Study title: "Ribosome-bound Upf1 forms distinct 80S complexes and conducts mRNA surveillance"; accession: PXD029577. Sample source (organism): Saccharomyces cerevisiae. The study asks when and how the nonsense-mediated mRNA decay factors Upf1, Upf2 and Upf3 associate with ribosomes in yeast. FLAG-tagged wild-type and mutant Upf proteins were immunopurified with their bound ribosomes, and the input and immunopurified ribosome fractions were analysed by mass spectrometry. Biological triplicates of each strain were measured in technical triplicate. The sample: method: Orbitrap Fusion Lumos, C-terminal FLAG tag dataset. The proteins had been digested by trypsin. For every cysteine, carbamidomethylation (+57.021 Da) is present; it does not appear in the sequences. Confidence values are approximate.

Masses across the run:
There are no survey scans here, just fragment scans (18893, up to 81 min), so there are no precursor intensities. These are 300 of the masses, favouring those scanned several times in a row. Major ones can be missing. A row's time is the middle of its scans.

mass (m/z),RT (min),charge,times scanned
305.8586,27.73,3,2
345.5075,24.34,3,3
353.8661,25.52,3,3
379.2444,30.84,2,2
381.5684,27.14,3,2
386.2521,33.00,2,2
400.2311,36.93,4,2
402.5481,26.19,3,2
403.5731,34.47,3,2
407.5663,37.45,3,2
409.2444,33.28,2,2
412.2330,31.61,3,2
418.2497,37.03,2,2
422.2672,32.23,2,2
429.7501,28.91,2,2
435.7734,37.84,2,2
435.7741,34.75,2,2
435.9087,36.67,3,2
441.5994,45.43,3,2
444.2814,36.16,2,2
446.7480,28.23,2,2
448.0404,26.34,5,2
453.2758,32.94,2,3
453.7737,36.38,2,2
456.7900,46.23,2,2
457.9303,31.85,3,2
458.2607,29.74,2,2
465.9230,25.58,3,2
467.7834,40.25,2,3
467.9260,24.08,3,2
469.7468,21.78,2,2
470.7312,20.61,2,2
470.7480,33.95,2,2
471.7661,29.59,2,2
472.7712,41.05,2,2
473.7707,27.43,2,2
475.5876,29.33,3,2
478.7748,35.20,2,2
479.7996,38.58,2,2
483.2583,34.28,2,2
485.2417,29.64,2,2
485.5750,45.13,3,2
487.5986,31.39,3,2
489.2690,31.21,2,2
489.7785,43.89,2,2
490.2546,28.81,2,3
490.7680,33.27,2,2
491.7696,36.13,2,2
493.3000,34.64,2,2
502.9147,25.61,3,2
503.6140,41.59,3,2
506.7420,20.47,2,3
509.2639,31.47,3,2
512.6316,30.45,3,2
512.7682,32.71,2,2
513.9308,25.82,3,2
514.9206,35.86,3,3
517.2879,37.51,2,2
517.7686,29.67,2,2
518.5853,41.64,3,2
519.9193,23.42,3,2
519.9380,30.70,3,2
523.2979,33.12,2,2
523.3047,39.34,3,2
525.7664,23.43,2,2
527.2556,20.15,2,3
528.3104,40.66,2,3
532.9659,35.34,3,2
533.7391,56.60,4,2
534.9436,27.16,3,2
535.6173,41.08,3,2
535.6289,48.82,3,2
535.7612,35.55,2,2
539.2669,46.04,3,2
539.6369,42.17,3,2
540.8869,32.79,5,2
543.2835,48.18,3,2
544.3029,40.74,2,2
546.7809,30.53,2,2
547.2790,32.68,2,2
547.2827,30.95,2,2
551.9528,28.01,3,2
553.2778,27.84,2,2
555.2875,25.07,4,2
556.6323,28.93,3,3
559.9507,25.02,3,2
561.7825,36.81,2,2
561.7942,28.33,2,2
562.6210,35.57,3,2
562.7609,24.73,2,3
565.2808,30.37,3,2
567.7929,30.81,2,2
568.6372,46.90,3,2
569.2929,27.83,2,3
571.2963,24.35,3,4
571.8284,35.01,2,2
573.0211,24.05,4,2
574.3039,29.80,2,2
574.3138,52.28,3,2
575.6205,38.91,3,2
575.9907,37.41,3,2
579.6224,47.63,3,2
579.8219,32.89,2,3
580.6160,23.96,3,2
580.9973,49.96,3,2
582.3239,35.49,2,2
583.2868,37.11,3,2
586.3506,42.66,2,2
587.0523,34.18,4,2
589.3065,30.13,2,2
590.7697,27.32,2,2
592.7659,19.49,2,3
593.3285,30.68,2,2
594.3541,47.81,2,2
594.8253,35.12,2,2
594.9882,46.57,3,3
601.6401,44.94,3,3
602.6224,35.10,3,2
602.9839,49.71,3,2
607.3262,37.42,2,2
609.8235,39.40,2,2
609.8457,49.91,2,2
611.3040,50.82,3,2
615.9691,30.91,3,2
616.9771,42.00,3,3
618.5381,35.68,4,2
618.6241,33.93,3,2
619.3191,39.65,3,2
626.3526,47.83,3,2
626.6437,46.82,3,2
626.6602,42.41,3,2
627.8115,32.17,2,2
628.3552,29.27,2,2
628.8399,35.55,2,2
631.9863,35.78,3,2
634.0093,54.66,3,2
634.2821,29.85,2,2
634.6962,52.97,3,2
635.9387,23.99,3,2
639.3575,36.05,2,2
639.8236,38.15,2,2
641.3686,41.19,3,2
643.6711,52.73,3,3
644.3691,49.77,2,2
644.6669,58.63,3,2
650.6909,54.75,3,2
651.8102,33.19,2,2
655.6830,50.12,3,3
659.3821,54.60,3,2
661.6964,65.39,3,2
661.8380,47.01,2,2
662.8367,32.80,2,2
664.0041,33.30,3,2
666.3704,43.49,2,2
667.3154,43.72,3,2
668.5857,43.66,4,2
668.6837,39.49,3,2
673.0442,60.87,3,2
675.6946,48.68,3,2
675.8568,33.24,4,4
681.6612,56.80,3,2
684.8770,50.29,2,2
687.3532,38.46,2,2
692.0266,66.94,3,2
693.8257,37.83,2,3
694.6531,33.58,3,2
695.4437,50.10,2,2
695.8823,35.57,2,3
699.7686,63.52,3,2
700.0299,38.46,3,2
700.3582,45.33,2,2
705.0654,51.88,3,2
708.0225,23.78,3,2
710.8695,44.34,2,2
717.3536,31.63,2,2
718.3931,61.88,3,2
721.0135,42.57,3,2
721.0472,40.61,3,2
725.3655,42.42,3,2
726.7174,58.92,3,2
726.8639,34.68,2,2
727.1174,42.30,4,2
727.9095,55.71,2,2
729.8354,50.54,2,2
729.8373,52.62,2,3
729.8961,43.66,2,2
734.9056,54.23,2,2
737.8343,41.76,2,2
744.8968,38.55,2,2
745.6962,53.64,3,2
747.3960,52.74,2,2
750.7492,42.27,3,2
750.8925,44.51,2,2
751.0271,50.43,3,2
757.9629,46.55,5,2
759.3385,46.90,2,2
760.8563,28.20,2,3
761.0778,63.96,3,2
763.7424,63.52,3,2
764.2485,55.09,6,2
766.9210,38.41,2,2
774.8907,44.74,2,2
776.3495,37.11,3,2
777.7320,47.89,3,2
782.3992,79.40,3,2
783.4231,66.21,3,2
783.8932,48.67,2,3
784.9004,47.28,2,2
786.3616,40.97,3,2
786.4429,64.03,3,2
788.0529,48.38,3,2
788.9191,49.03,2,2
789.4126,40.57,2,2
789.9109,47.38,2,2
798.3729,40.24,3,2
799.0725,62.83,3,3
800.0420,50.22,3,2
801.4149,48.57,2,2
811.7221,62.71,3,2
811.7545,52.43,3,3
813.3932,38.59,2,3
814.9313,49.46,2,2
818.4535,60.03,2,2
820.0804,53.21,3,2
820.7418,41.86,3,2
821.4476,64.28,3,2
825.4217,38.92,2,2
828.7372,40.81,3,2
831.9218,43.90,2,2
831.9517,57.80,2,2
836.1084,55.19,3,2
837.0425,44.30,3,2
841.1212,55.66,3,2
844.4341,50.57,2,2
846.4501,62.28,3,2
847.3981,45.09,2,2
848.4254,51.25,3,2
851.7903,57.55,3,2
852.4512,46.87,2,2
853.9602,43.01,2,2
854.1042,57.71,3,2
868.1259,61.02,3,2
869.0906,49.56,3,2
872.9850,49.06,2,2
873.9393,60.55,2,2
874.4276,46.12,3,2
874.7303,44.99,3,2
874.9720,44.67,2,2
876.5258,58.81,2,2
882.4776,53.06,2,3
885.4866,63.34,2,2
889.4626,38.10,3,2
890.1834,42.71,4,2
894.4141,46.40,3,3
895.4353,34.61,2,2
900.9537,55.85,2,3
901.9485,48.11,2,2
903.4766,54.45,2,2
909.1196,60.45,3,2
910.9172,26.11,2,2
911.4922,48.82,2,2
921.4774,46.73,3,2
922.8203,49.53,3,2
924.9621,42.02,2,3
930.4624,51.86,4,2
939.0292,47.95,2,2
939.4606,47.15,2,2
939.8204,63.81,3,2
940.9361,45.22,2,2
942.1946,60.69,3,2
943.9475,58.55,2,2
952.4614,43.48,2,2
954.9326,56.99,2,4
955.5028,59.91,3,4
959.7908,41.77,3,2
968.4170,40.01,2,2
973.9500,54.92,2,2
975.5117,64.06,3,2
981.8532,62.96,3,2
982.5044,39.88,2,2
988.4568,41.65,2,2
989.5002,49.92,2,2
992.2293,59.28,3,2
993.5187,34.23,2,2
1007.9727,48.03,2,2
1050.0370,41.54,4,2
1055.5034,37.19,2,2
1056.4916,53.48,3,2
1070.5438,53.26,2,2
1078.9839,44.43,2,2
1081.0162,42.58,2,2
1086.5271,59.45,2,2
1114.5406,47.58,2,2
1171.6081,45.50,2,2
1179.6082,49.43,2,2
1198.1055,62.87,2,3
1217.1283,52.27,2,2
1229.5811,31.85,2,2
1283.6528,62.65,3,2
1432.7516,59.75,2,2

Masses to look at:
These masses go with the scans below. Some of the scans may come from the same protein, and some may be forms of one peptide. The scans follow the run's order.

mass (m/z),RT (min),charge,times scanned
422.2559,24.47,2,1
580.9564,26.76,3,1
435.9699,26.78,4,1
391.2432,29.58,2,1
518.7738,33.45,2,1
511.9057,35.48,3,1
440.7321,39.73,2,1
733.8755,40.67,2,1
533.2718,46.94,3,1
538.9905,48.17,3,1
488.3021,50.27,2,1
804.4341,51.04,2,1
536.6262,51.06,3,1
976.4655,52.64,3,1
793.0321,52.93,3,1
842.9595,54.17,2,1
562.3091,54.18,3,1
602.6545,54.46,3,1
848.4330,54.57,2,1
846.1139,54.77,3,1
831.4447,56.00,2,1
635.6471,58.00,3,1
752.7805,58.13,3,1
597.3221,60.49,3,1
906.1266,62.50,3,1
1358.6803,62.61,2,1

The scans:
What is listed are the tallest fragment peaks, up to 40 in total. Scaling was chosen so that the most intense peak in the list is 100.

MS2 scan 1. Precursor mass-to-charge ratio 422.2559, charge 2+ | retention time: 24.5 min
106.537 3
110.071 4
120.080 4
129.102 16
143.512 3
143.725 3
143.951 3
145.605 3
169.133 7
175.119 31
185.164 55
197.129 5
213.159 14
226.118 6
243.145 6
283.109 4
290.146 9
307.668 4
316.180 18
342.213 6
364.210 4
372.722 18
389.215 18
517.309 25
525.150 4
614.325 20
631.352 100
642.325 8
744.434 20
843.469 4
Annotated peaks: 175.119 y1 +R | 290.146 y2 +D | 389.215 y3 +V | 631.352 y5 +KN | 316.180 y5++ | 213.159 b2 +LV | 614.325 y5-NH3 | 307.668 y5-NH3++ | 185.164 a2 | 243.145 internal KN | 342.213 internal VKN
Interpretation: LVKNVDR (confidence 90%)
From: Probable transcription factor HMS2 (HMS2, P47175)

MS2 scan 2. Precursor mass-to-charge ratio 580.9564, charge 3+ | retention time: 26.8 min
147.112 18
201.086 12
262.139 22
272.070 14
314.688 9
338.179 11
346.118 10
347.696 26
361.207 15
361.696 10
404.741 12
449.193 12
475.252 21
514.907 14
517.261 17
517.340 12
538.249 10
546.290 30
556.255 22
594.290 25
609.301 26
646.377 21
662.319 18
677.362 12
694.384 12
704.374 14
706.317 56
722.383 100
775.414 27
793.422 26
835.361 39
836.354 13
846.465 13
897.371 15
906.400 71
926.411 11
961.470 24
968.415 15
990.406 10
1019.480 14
Annotated peaks: 147.112 y1 +K | 262.139 y2 +D | 361.207 y3 +V | 475.252 y4 +N | 546.290 y5 +A | 706.317 y6 +C | 835.361 y7 +E | 906.400 y8 +A | 1019.480 y9 +L | 609.301 b5 | 722.383 b6 +L | 361.696 b6++ | 704.374 b6-H2O | 694.384 a6 | 201.086 internal AE | 346.118 internal CAN
Interpretation: KHVDELLAECANVDK (confidence 99%)
From: Flavohemoprotein (YHB1, P39676)

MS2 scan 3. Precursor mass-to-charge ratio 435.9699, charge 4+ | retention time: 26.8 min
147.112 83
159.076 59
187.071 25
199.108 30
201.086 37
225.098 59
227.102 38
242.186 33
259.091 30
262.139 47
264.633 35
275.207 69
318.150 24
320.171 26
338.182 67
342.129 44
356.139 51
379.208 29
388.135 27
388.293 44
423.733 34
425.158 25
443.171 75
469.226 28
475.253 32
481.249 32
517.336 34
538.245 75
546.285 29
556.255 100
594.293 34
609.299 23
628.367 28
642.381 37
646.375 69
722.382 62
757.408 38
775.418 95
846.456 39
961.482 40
Same neutral mass as scan 2, at another charge and at about the same time. Shared peaks include that scan's b5, b6, y1, y2, y4 and y5.
Annotated peaks: 147.112 y1 +K | 262.139 y2 +D | 475.253 y4 +NV | 546.285 y5 +A | 609.299 b5 | 722.382 b6 +L
Interpretation: KHVDELLAECANVDK (confidence 90%)
From: Flavohemoprotein (YHB1, P39676)

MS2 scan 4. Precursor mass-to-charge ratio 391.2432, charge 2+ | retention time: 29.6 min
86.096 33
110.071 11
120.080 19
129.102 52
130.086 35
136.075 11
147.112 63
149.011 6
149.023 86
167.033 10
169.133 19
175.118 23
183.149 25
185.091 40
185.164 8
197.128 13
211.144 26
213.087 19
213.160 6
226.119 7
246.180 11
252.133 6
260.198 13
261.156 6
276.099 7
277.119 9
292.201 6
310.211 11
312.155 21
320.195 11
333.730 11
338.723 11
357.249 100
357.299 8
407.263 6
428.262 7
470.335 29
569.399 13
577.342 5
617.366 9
Annotated peaks: 147.112 y1 +K | 260.198 y2 +I | 357.249 y3 +P | 470.335 y4 +I | 569.399 y5 +V | 333.730 y6++ +P | 213.087 b2 +DP | 312.155 b3 +V | 129.102 y1-H2O | 130.086 y1-NH3 | 617.366 b6-H2O | 185.091 a2 | 169.133 internal PV-CO | 183.149 internal IP-CO | 185.164 internal VI-CO | 197.128 internal PV | 211.144 internal IP | 213.160 internal VI | 310.211 internal PVI | 407.263 internal PVIP | 86.096 imm L/I
Interpretation: DPVIPIK (confidence 99%)
From: eIF-2-alpha kinase activator GCN1 (GCN1, P33892)

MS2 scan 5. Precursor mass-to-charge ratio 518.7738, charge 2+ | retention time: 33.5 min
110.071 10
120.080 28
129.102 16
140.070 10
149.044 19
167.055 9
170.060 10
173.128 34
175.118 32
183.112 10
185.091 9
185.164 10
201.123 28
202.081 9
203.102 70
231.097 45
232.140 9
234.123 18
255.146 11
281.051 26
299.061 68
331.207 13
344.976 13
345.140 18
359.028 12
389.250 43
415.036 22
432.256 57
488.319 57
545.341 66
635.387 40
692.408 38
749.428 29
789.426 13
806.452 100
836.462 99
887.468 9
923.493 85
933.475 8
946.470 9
Annotated peaks: 175.118 y1 +R | 232.140 y2 +G | 331.207 y3 +V | 432.256 y4 +T | 545.341 y5 +L | 692.408 y6 +F | 806.452 y7 +N | 231.097 b2 +TE | 345.140 b3 +N | 789.426 y7-NH3 | 203.102 a2 | 120.080 imm F
Interpretation: TENFLTVGR (confidence 99%)
From: Uncharacterized protein YGR266W (YGR266W, P53326)
Probable second peptide in the scan: LSSNFVTIR (2+), giving 201.123 b2 | 389.250 y3 | 488.319 y4 | 635.387 y5 | 749.428 y6 | 836.462 y7 | 923.493 y8

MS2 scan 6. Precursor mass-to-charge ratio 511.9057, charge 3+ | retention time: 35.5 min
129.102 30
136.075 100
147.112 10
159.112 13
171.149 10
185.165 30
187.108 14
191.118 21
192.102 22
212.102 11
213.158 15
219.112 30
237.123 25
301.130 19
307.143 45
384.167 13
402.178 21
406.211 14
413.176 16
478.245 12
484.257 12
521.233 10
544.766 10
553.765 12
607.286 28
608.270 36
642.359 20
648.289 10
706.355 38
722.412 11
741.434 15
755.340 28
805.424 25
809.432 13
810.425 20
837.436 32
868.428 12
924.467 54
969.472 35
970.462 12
Annotated peaks: 147.112 y1 +K | 307.143 y2 +C | 406.211 y3 +V | 521.233 y4 +D | 608.270 y5 +S | 755.340 y6 +F | 868.428 y7 +I | 969.472 y8 +T | 553.765 y9++ +H | 129.102 y1-H2O | 544.766 y9-H2O++ | 237.123 a2 | 384.167 internal TYH-H2O | 402.178 internal TYH | 136.075 imm Y
Interpretation: YTYHTIFSDVCK (confidence 99%)
From: Nucleoporin NDC1 (NDC1, P32500)

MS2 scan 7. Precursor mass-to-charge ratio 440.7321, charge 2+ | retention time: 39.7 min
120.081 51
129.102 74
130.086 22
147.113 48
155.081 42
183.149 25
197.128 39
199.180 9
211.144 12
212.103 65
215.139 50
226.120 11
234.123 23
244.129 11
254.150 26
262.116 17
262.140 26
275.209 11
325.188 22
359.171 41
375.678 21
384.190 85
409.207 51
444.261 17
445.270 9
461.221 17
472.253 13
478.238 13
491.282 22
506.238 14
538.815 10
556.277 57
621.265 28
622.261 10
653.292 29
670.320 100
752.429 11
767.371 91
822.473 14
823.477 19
Annotated peaks: 147.113 y1 +K | 262.140 y2 +D | 409.207 y3 +F | 556.277 y4 +F | 670.320 y5 +N | 767.371 y6 +P | 384.190 y6++ | 211.144 b2 +LP | 325.188 b3 +N | 472.253 b4 +F | 129.102 y1-H2O | 130.086 y1-NH3 | 244.129 y2-H2O | 653.292 y5-NH3 | 375.678 y6-NH3++ | 183.149 a2 | 444.261 a4 | 212.103 internal PN | 359.171 internal PNF | 506.238 internal PNFF | 621.265 internal PNFFD | 120.081 imm F
Interpretation: LPNFFDK (confidence 99%)
From: eIF-2-alpha kinase activator GCN1 (GCN1, P33892)

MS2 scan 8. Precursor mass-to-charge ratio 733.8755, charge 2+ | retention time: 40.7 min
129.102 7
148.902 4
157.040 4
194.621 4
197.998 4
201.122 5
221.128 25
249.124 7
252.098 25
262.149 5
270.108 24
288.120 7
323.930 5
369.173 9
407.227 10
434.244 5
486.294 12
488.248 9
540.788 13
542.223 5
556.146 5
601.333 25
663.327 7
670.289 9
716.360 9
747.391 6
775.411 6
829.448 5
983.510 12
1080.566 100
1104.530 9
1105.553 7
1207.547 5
Annotated peaks: 262.149 y2 +SR | 488.248 y4 +PE | 601.333 y5 +L | 716.360 y6 +D | 829.448 y7 +I | 983.510 y9 +GP | 1080.566 y10 +P | 540.788 y10++ | 288.120 b3 +(ac)-ASS | 270.108 b3-H2O | 369.173 b4-H2O
Interpretation: (ac)-ASSVPGPIDLPESR (confidence 99%)
From: Sideroflexin FSF1 (FSF1, Q12029)

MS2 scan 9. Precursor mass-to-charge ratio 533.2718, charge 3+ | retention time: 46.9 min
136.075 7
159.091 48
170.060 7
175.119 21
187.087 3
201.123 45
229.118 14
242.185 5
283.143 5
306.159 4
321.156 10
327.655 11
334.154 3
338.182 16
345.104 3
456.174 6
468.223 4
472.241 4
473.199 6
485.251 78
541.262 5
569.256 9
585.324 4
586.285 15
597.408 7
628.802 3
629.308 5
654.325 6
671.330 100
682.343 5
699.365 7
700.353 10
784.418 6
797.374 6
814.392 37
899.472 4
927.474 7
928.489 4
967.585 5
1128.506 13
Annotated peaks: 175.119 y1 +R | 338.182 y2 +Y | 485.251 y3 +F | 671.330 y4 +W | 784.418 y5 +I | 1128.506 y8 +DDN | 628.802 y9++ +K | 229.118 b2 +DI | 585.324 b5 +LKD | 700.353 b6 +D | 814.392 b7 +N | 927.474 b8 +I | 321.156 y2-NH3 | 468.223 y3-NH3 | 327.655 y4-NH3++ | 682.343 b6-H2O | 797.374 b7-NH3 | 201.123 a2 | 242.185 internal LK | 306.159 internal WF-CO | 334.154 internal WF | 345.104 internal DDN | 472.241 internal LKDD | 473.199 internal KDDN | 136.075 imm Y | 159.091 imm W | 629.308 y9++ iso1
Interpretation: DILKDDNIWFYR (confidence 99%)
From: Uncharacterized protein YGR266W (YGR266W, P53326)

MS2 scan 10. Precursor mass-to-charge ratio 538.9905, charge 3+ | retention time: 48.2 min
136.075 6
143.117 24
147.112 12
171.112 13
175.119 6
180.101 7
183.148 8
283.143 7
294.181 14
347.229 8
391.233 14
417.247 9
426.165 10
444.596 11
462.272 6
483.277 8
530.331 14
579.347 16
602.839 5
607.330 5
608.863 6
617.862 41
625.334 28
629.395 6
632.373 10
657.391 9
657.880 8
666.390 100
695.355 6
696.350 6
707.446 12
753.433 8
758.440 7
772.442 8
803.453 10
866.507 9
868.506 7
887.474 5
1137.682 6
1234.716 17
Annotated peaks: 147.112 y1 +K | 294.181 y2 +F | 625.334 y5 +PSF | 753.433 y6 +K | 866.507 y7 +L | 1234.716 y11 | 617.862 y11++ | 666.390 y12++ +P | 444.596 y12+++ | 171.112 b2 +GL | 607.330 y5-H2O | 608.863 y11-H2O++ | 657.391 y12-H2O++ | 657.880 y12-NH3++ | 579.347 b12-NH3++ | 143.117 a2
Interpretation: GLIPPGTLLKPSFFK (confidence 99%)
From: Large ribosomal subunit protein uL3m (MRPL9, P31334)

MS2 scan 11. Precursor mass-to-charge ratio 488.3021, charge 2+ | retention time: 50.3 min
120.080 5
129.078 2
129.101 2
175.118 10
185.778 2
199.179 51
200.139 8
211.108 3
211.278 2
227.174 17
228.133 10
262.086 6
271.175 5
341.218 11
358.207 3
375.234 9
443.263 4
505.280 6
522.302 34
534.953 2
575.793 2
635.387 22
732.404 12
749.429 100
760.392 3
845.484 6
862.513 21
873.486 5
Annotated peaks: 175.118 y1 +R | 375.234 y3 +SI | 522.302 y4 +F | 635.387 y5 +L | 749.429 y6 +N | 862.513 y7 +L | 227.174 b2 +LL | 341.218 b3 +N | 271.175 y2-NH3 | 358.207 y3-NH3 | 505.280 y4-NH3 | 732.404 y6-NH3 | 845.484 y7-NH3 | 199.179 a2 | 200.139 internal LN-CO | 228.133 internal LN | 120.080 imm F
Interpretation: LLNLFSIR (confidence 99%)
From: ATP-dependent RNA helicase MRH4, mitochondrial (MRH4, P53166)

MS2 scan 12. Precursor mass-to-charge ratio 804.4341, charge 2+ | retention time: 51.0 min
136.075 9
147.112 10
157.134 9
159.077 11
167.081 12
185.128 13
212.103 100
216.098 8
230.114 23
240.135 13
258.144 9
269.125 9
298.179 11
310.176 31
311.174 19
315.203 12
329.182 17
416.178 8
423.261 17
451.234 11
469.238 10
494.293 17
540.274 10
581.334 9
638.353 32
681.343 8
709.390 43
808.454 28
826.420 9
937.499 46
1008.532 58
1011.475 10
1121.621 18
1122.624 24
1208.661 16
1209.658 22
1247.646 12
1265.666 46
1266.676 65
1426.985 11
Annotated peaks: 147.112 y1 +K | 310.176 y2 +Y | 423.261 y3 +L | 494.293 y4 +A | 581.334 y5 +S | 638.353 y6 +G | 709.390 y7 +A | 808.454 y8 +V | 937.499 y9 +E | 1008.532 y10 +A | 1121.621 y11 +L | 1208.661 y12 +S | 1265.666 y13 +G | 159.077 b2 +AS | 230.114 b3 +A | 1247.646 y13-H2O | 212.103 b3-H2O | 469.238 b6-H2O | 157.134 internal AL-CO | 185.128 internal AL | 216.098 internal AGS | 240.135 internal LGS-H2O | 258.144 internal LGS | 329.182 internal SALG | 136.075 imm Y | 1122.624 y11 iso1 | 1209.658 y12 iso1 | 1266.676 y13 iso1
Interpretation: ASALGSLAEVAGSALYK (confidence 99%)
From: eIF-2-alpha kinase activator GCN1 (GCN1, P33892)

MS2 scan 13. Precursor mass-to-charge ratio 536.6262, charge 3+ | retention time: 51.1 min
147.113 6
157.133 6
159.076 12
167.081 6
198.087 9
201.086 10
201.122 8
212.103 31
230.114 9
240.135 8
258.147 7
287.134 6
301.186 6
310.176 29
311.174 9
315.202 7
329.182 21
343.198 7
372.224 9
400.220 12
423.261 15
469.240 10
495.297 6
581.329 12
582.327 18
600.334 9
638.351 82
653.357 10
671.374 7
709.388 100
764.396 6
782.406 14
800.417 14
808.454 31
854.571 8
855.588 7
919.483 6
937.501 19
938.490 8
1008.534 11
The same neutral mass as scan 12, in a different charge state and at about the same time. Shared peaks include scan 12's y2, y3, y5, y6, y7, y8, y9 and y10.
Annotated peaks: 147.113 y1 +K | 310.176 y2 +Y | 423.261 y3 +L | 581.329 y5 +SA | 638.351 y6 +G | 709.388 y7 +A | 808.454 y8 +V | 937.501 y9 +E | 1008.534 y10 +A | 159.076 b2 +AS | 230.114 b3 +A | 343.198 b4 +L | 400.220 b5 +G | 600.334 b7 +SL | 671.374 b8 +A | 800.417 b9 +E | 919.483 y9-H2O | 212.103 b3-H2O | 469.240 b6-H2O | 582.327 b7-H2O | 653.357 b8-H2O | 782.406 b9-H2O | 315.202 a4 | 372.224 a5 | 201.086 internal AE | 201.122 internal SL | 240.135 internal LGS-H2O | 258.147 internal LGS | 287.134 internal AGSA | 329.182 internal SALG
Interpretation: ASALGSLAEVAGSALYK (confidence 99%)
From: eIF-2-alpha kinase activator GCN1 (GCN1, P33892)

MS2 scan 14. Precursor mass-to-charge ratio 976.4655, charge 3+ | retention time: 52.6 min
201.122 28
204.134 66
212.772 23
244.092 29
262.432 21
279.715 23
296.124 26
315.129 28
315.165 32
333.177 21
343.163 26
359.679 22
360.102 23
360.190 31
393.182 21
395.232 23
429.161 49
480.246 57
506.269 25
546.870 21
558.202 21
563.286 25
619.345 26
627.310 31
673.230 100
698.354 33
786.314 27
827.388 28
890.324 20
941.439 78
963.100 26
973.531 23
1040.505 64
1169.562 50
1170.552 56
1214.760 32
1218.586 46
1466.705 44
Annotated peaks: 204.134 y2 +GK | 333.177 y3 +E | 480.246 y4 +F | 627.310 y5 +F | 698.354 y6 +A | 827.388 y7 +E | 941.439 y8 +N | 1040.505 y9 +V | 1169.562 y10 +E | 506.269 b4 | 619.345 b5 +L | 973.531 b9 | 315.165 y3-H2O | 360.190 b3-H2O | 201.122 internal SL | 244.092 internal NE | 315.129 internal NEA | 343.163 internal EVN | 360.102 internal DED | 429.161 internal PSED | 558.202 internal PSEDE | 673.230 internal PSEDED
Interpretation: ITYQLGPSLPSEDEDIEVNEAFFEGK (confidence 90%)
From: Uncharacterized protein YGR266W (YGR266W, P53326)

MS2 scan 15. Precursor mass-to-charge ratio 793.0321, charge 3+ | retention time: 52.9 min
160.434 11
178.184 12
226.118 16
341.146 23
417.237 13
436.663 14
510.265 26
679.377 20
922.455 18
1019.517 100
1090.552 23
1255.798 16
Annotated peaks: 417.237 y3 +LER | 679.377 y5 +YV | 922.455 y7 +QD | 1019.517 y8 +P | 510.265 y8++ | 1090.552 y9 +A | 226.118 internal PQ | 341.146 internal PQD
Interpretation: LSFNCENFFQAPQDYVLER (confidence 90%)
From: Nucleoporin NDC1 (NDC1, P32500)

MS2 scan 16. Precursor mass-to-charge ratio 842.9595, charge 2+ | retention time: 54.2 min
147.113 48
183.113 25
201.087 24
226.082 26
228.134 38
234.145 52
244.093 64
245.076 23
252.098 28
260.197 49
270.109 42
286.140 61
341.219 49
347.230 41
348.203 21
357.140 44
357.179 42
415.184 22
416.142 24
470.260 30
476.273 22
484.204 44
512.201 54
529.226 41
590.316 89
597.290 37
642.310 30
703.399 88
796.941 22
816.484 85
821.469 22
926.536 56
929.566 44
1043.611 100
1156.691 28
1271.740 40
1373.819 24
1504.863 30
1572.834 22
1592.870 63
Annotated peaks: 147.113 y1 +K | 234.145 y2 +S | 347.230 y3 +L | 476.273 y4 +E | 590.316 y5 +N | 703.399 y6 +I | 816.484 y7 +L | 929.566 y8 +L | 1043.611 y9 +N | 1156.691 y10 +I | 286.140 b3 +IGD | 415.184 b4 +E | 529.226 b5 +N | 642.310 b6 +I | 512.201 b5-NH3 | 226.082 internal EN-H2O | 228.134 internal NI | 244.093 internal EN | 245.076 internal DE | 341.219 internal INL | 357.179 internal ENI | 416.142 internal GDEN | 470.260 internal LINE
Interpretation: IGDENINLLINELSK (confidence 99%)
From: eIF-2-alpha kinase activator GCN1 (GCN1, P33892)

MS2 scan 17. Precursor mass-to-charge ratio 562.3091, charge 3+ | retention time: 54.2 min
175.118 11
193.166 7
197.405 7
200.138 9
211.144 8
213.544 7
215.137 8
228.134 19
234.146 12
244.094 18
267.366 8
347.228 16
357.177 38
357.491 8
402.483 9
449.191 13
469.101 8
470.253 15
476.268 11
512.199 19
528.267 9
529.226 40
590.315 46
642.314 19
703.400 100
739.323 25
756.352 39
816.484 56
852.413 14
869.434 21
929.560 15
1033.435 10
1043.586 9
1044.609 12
Same neutral mass as scan 16, in a different charge state and at about the same time. Recurring here: that scan's b6, y2, y3, y4, y5, y6, y7 and y8.
Annotated peaks: 234.146 y2 +SK | 347.228 y3 +L | 476.268 y4 +E | 590.315 y5 +N | 703.400 y6 +I | 816.484 y7 +L | 929.560 y8 +L | 529.226 b5 | 642.314 b6 +I | 756.352 b7 +N | 869.434 b8 +L | 512.199 b5-NH3 | 739.323 b7-NH3 | 852.413 b8-NH3 | 200.138 internal NI-CO | 228.134 internal NI | 244.094 internal EN | 357.177 internal ENI
Interpretation: IGDENINLLINELSK (confidence 99%)
From: eIF-2-alpha kinase activator GCN1 (GCN1, P33892)

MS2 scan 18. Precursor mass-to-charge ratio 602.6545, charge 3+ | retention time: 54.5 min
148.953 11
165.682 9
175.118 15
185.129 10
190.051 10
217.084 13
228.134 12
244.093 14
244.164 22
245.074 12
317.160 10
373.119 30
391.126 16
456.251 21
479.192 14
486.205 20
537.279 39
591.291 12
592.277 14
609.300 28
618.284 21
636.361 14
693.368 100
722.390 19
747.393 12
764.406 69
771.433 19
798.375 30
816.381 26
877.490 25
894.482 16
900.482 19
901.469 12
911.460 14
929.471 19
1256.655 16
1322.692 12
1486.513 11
Annotated peaks: 175.118 y1 +R | 537.279 y4 +TNF | 693.368 y6 +GV | 764.406 y7 +A | 877.490 y8 +L | 618.284 b5 | 816.381 b7 +PT | 929.471 b8 +I | 798.375 b7-H2O | 911.460 b8-H2O | 901.469 a8 | 185.129 internal LA | 228.134 internal AGV
Interpretation: LDEM(ox)LPTILAGVTNFR (confidence 90%)
From: eIF-2-alpha kinase activator GCN1 (GCN1, P33892)

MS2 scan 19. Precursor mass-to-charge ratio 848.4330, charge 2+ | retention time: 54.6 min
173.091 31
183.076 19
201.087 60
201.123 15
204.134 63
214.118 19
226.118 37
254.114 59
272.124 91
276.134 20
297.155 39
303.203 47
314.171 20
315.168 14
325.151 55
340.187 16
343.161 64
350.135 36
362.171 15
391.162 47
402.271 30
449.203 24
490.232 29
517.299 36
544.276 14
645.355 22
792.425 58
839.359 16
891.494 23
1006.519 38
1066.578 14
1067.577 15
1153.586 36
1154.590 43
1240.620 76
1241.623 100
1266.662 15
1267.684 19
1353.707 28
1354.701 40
Annotated peaks: 204.134 y2 +GK | 303.203 y3 +V | 402.271 y4 +V | 517.299 y5 +D | 645.355 y6 +Q | 792.425 y7 +F | 891.494 y8 +V | 1006.519 y9 +D | 1153.586 y10 +F | 1240.620 y11 +S | 1353.707 y12 +L | 201.087 b2 +EA | 272.124 b3 +A | 343.161 b4 +A | 183.076 b2-H2O | 254.114 b3-H2O | 325.151 b4-H2O | 173.091 a2 | 315.168 a4 | 201.123 internal LS | 214.118 internal AAA | 276.134 internal FQ | 314.171 internal DVV | 350.135 internal SFD | 362.171 internal FDV | 391.162 internal FQD | 449.203 internal SFDV | 490.232 internal DVFQ | 1154.590 y10 iso1 | 1241.623 y11 iso1 | 1354.701 y12 iso1
Interpretation: EAAALSFDVFQDVVGK (confidence 99%)
From: eIF-2-alpha kinase activator GCN1 (GCN1, P33892)

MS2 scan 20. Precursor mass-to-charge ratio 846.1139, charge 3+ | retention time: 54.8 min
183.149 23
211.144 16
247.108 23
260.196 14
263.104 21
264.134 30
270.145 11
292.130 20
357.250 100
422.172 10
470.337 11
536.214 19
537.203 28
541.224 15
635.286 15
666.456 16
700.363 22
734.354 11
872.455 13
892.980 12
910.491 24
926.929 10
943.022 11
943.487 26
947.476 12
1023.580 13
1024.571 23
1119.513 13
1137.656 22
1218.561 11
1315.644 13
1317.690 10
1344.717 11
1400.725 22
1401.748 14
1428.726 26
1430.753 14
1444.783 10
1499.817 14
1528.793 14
Compared with scan 4, the neutral mass is about 1754.85 Da heavier. Recurring here: that scan's y2, y3 and y4.
Annotated peaks: 260.196 y2 +IK | 357.250 y3 +P | 470.337 y4 +I | 666.456 y6 +PV | 1444.783 y12 | 892.980 y16++ | 292.130 b2 +QY | 422.172 b3-NH3 | 536.214 b4-H2O | 537.203 b4-NH3 | 635.286 b5-H2O | 734.354 b6-H2O | 926.929 b16-H2O++ | 264.134 a2 | 183.149 internal IP-CO | 211.144 internal IP | 263.104 internal FD
Interpretation: QYFDVVGPSVFSCLRDPVIPIK (confidence 90%)
From: eIF-2-alpha kinase activator GCN1 (GCN1, P33892)

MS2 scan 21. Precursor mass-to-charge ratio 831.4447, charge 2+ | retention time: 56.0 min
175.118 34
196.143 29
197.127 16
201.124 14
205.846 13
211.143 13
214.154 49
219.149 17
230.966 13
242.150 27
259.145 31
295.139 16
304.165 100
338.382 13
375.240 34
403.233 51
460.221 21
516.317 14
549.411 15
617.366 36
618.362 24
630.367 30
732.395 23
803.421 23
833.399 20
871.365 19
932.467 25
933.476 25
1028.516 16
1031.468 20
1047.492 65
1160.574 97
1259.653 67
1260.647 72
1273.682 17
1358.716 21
Annotated peaks: 175.118 y1 +R | 516.317 y4 +LLD | 617.366 y5 +T | 732.395 y6 +D | 803.421 y7 +A | 932.467 y8 +E | 1047.492 y9 +D | 1160.574 y10 +L | 1358.716 y12 +VV | 304.165 b3 +VGF | 403.233 b4 +V | 1259.653 b12 | 375.240 a4 | 933.476 y8 iso1 | 1260.647 b12 iso1
Interpretation: VGFVVLDEADTLLDR (confidence 99%)
From: ATP-dependent RNA helicase MRH4, mitochondrial (MRH4, P53166)

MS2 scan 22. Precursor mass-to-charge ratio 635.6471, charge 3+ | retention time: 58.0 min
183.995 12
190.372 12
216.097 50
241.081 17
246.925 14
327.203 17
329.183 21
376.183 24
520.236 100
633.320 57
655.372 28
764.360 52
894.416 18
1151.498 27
Annotated peaks: 376.183 y3 +NDK | 520.236 y5 +GS | 633.320 y6 +L | 764.360 y7 +M | 1151.498 y10 +EEE | 216.097 b2 +TN | 329.183 b3 +I | 655.372 b6 +VNL | 327.203 internal NIV
Interpretation: TNIVNLVEEEMLGSNDK (confidence 99%)
From: eIF-2-alpha kinase activator GCN1 (GCN1, P33892)

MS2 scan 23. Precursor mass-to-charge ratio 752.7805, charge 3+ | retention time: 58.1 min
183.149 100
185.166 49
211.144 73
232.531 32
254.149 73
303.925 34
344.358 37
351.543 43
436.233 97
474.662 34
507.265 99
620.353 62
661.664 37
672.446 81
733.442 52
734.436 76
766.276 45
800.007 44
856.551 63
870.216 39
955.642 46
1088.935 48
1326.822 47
Annotated peaks: 672.446 y6 | 856.551 y8 +AL | 955.642 y9 +V | 1326.822 y13 | 185.166 a2
Interpretation: LVPLPICHANSVVALTGLLIR (confidence 60%)
From: Nucleoporin NDC1 (NDC1, P32500), if the peptide is right

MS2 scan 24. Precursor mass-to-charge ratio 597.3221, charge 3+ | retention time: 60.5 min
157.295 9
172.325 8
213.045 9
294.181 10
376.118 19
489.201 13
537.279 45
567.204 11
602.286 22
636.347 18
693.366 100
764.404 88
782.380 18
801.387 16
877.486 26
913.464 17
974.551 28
Against scan 18, this peptide measures about 16.00 Da lighter. Shared peaks include that scan's y4, y6, y7 and y8. Moved by the same mass: scan 18's b5 to 602.286, b8 to 913.464.
Annotated peaks: 537.279 y4 | 636.347 y5 +V | 693.366 y6 +G | 764.404 y7 +A | 877.486 y8 +L | 489.201 b4 | 602.286 b5 +L | 913.464 b8 +PTI | 782.380 b7-H2O | 376.118 internal DEM
Interpretation: LDEMLPTILAGVTNFR (confidence 90%)
From: eIF-2-alpha kinase activator GCN1 (GCN1, P33892)

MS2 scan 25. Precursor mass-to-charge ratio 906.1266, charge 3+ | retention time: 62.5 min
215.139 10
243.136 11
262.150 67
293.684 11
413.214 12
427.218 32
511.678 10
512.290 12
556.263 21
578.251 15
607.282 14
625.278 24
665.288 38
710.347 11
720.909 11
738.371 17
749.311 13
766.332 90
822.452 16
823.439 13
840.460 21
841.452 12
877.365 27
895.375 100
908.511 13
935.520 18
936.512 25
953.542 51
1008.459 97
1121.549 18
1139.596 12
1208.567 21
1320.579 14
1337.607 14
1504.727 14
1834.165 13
Annotated peaks: 262.150 y2 +SR | 578.251 y5 +NSD | 665.288 y6 +S | 766.332 y7 +T | 895.375 y8 +E | 1008.459 y9 +I | 1121.549 y10 +L | 1208.567 y11 +S | 1337.607 y12 +E | 512.290 b6 | 840.460 b9 +SQL | 953.542 b10 +L | 749.311 y7-NH3 | 877.365 y8-H2O | 1320.579 y12-NH3 | 710.347 b8-NH3 | 822.452 b9-H2O | 823.439 b9-NH3 | 935.520 b10-H2O | 936.512 b10-NH3 | 215.139 internal LE-CO | 243.136 internal LE | 427.218 internal PSLE | 556.263 internal PSLEE
Interpretation: VGGNALSQLLPSLEESLIETSNSDSR (confidence 90%)
From: eIF-2-alpha kinase activator GCN1 (GCN1, P33892)

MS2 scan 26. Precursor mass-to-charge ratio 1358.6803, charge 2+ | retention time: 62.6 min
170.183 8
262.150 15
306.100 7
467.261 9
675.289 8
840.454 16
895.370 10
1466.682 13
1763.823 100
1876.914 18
The same neutral mass as scan 25, in a different charge state and at about the same time. The peaks in common include that scan's b9, y2 and y8.
Annotated peaks: 262.150 y2 +SR | 895.370 y8 | 1763.823 y16 | 1876.914 y17 +L | 840.454 b9
Interpretation: VGGNALSQLLPSLEESLIETSNSDSR (confidence 60%)
From: eIF-2-alpha kinase activator GCN1 (GCN1, P33892), if the peptide is right

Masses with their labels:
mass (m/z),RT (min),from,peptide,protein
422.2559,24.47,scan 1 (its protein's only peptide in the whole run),LVKNVDR,HMS2 (rests on one peptide)
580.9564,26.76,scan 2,KHVDELLAECANVDK,YHB1
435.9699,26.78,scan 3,KHVDELLAECANVDK,YHB1
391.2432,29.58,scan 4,DPVIPIK,GCN1
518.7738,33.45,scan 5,TENFLTVGR,YGR266W
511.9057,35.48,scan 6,YTYHTIFSDVCK,NDC1
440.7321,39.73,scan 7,LPNFFDK,GCN1
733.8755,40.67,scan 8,(ac)-ASSVPGPIDLPESR,FSF1
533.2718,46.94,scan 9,DILKDDNIWFYR,YGR266W
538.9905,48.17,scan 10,GLIPPGTLLKPSFFK,MRPL9
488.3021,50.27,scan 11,LLNLFSIR,MRH4
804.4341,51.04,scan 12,ASALGSLAEVAGSALYK,GCN1
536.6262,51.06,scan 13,ASALGSLAEVAGSALYK,GCN1
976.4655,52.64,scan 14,ITYQLGPSLPSEDEDIEVNEAFFEGK,YGR266W
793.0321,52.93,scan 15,LSFNCENFFQAPQDYVLER,NDC1
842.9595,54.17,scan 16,IGDENINLLINELSK,GCN1
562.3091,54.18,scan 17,IGDENINLLINELSK,GCN1
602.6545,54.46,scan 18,LDEM(ox)LPTILAGVTNFR,GCN1
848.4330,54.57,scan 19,EAAALSFDVFQDVVGK,GCN1
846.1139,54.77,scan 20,QYFDVVGPSVFSCLRDPVIPIK,GCN1
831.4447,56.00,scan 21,VGFVVLDEADTLLDR,MRH4
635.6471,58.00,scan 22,TNIVNLVEEEMLGSNDK,GCN1
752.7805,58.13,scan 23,LVPLPICHANSVVALTGLLIR (uncertain),"NDC1, if the peptide is right"
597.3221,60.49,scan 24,LDEMLPTILAGVTNFR,GCN1
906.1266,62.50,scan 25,VGGNALSQLLPSLEESLIETSNSDSR,GCN1
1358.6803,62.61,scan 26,VGGNALSQLLPSLEESLIETSNSDSR (uncertain),"GCN1, if the peptide is right"

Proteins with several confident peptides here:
- Scans 4, 7, 12, 13, 16, 17, 18, 19, 20, 22, 24 and 25: 9 peptides of eIF-2-alpha kinase activator GCN1 (GCN1, P33892). These scans cover residues 1682-1697, 1901-1926, 1969-1984, 2040-2056, 2125-2131, 2373-2389, 2503-2517 and 2551-2572 of its 2672 residues. Scan 26 may belong here too.
- Scans 5, 9 and 14: 3 peptides of Uncharacterized protein YGR266W (YGR266W, P53326). These scans cover residues 72-97, 102-113 and 296-304 of its 701 residues.
- Scans 6 and 15: 2 peptides of Nucleoporin NDC1 (NDC1, P32500). These scans cover residues 13-24 and 165-183 of its 655 residues. Scan 23 may belong here too.
- Scans 11 and 21: 2 peptides of ATP-dependent RNA helicase MRH4, mitochondrial (MRH4, P53166). These scans cover residues 262-269 and 281-295 of its 561 residues.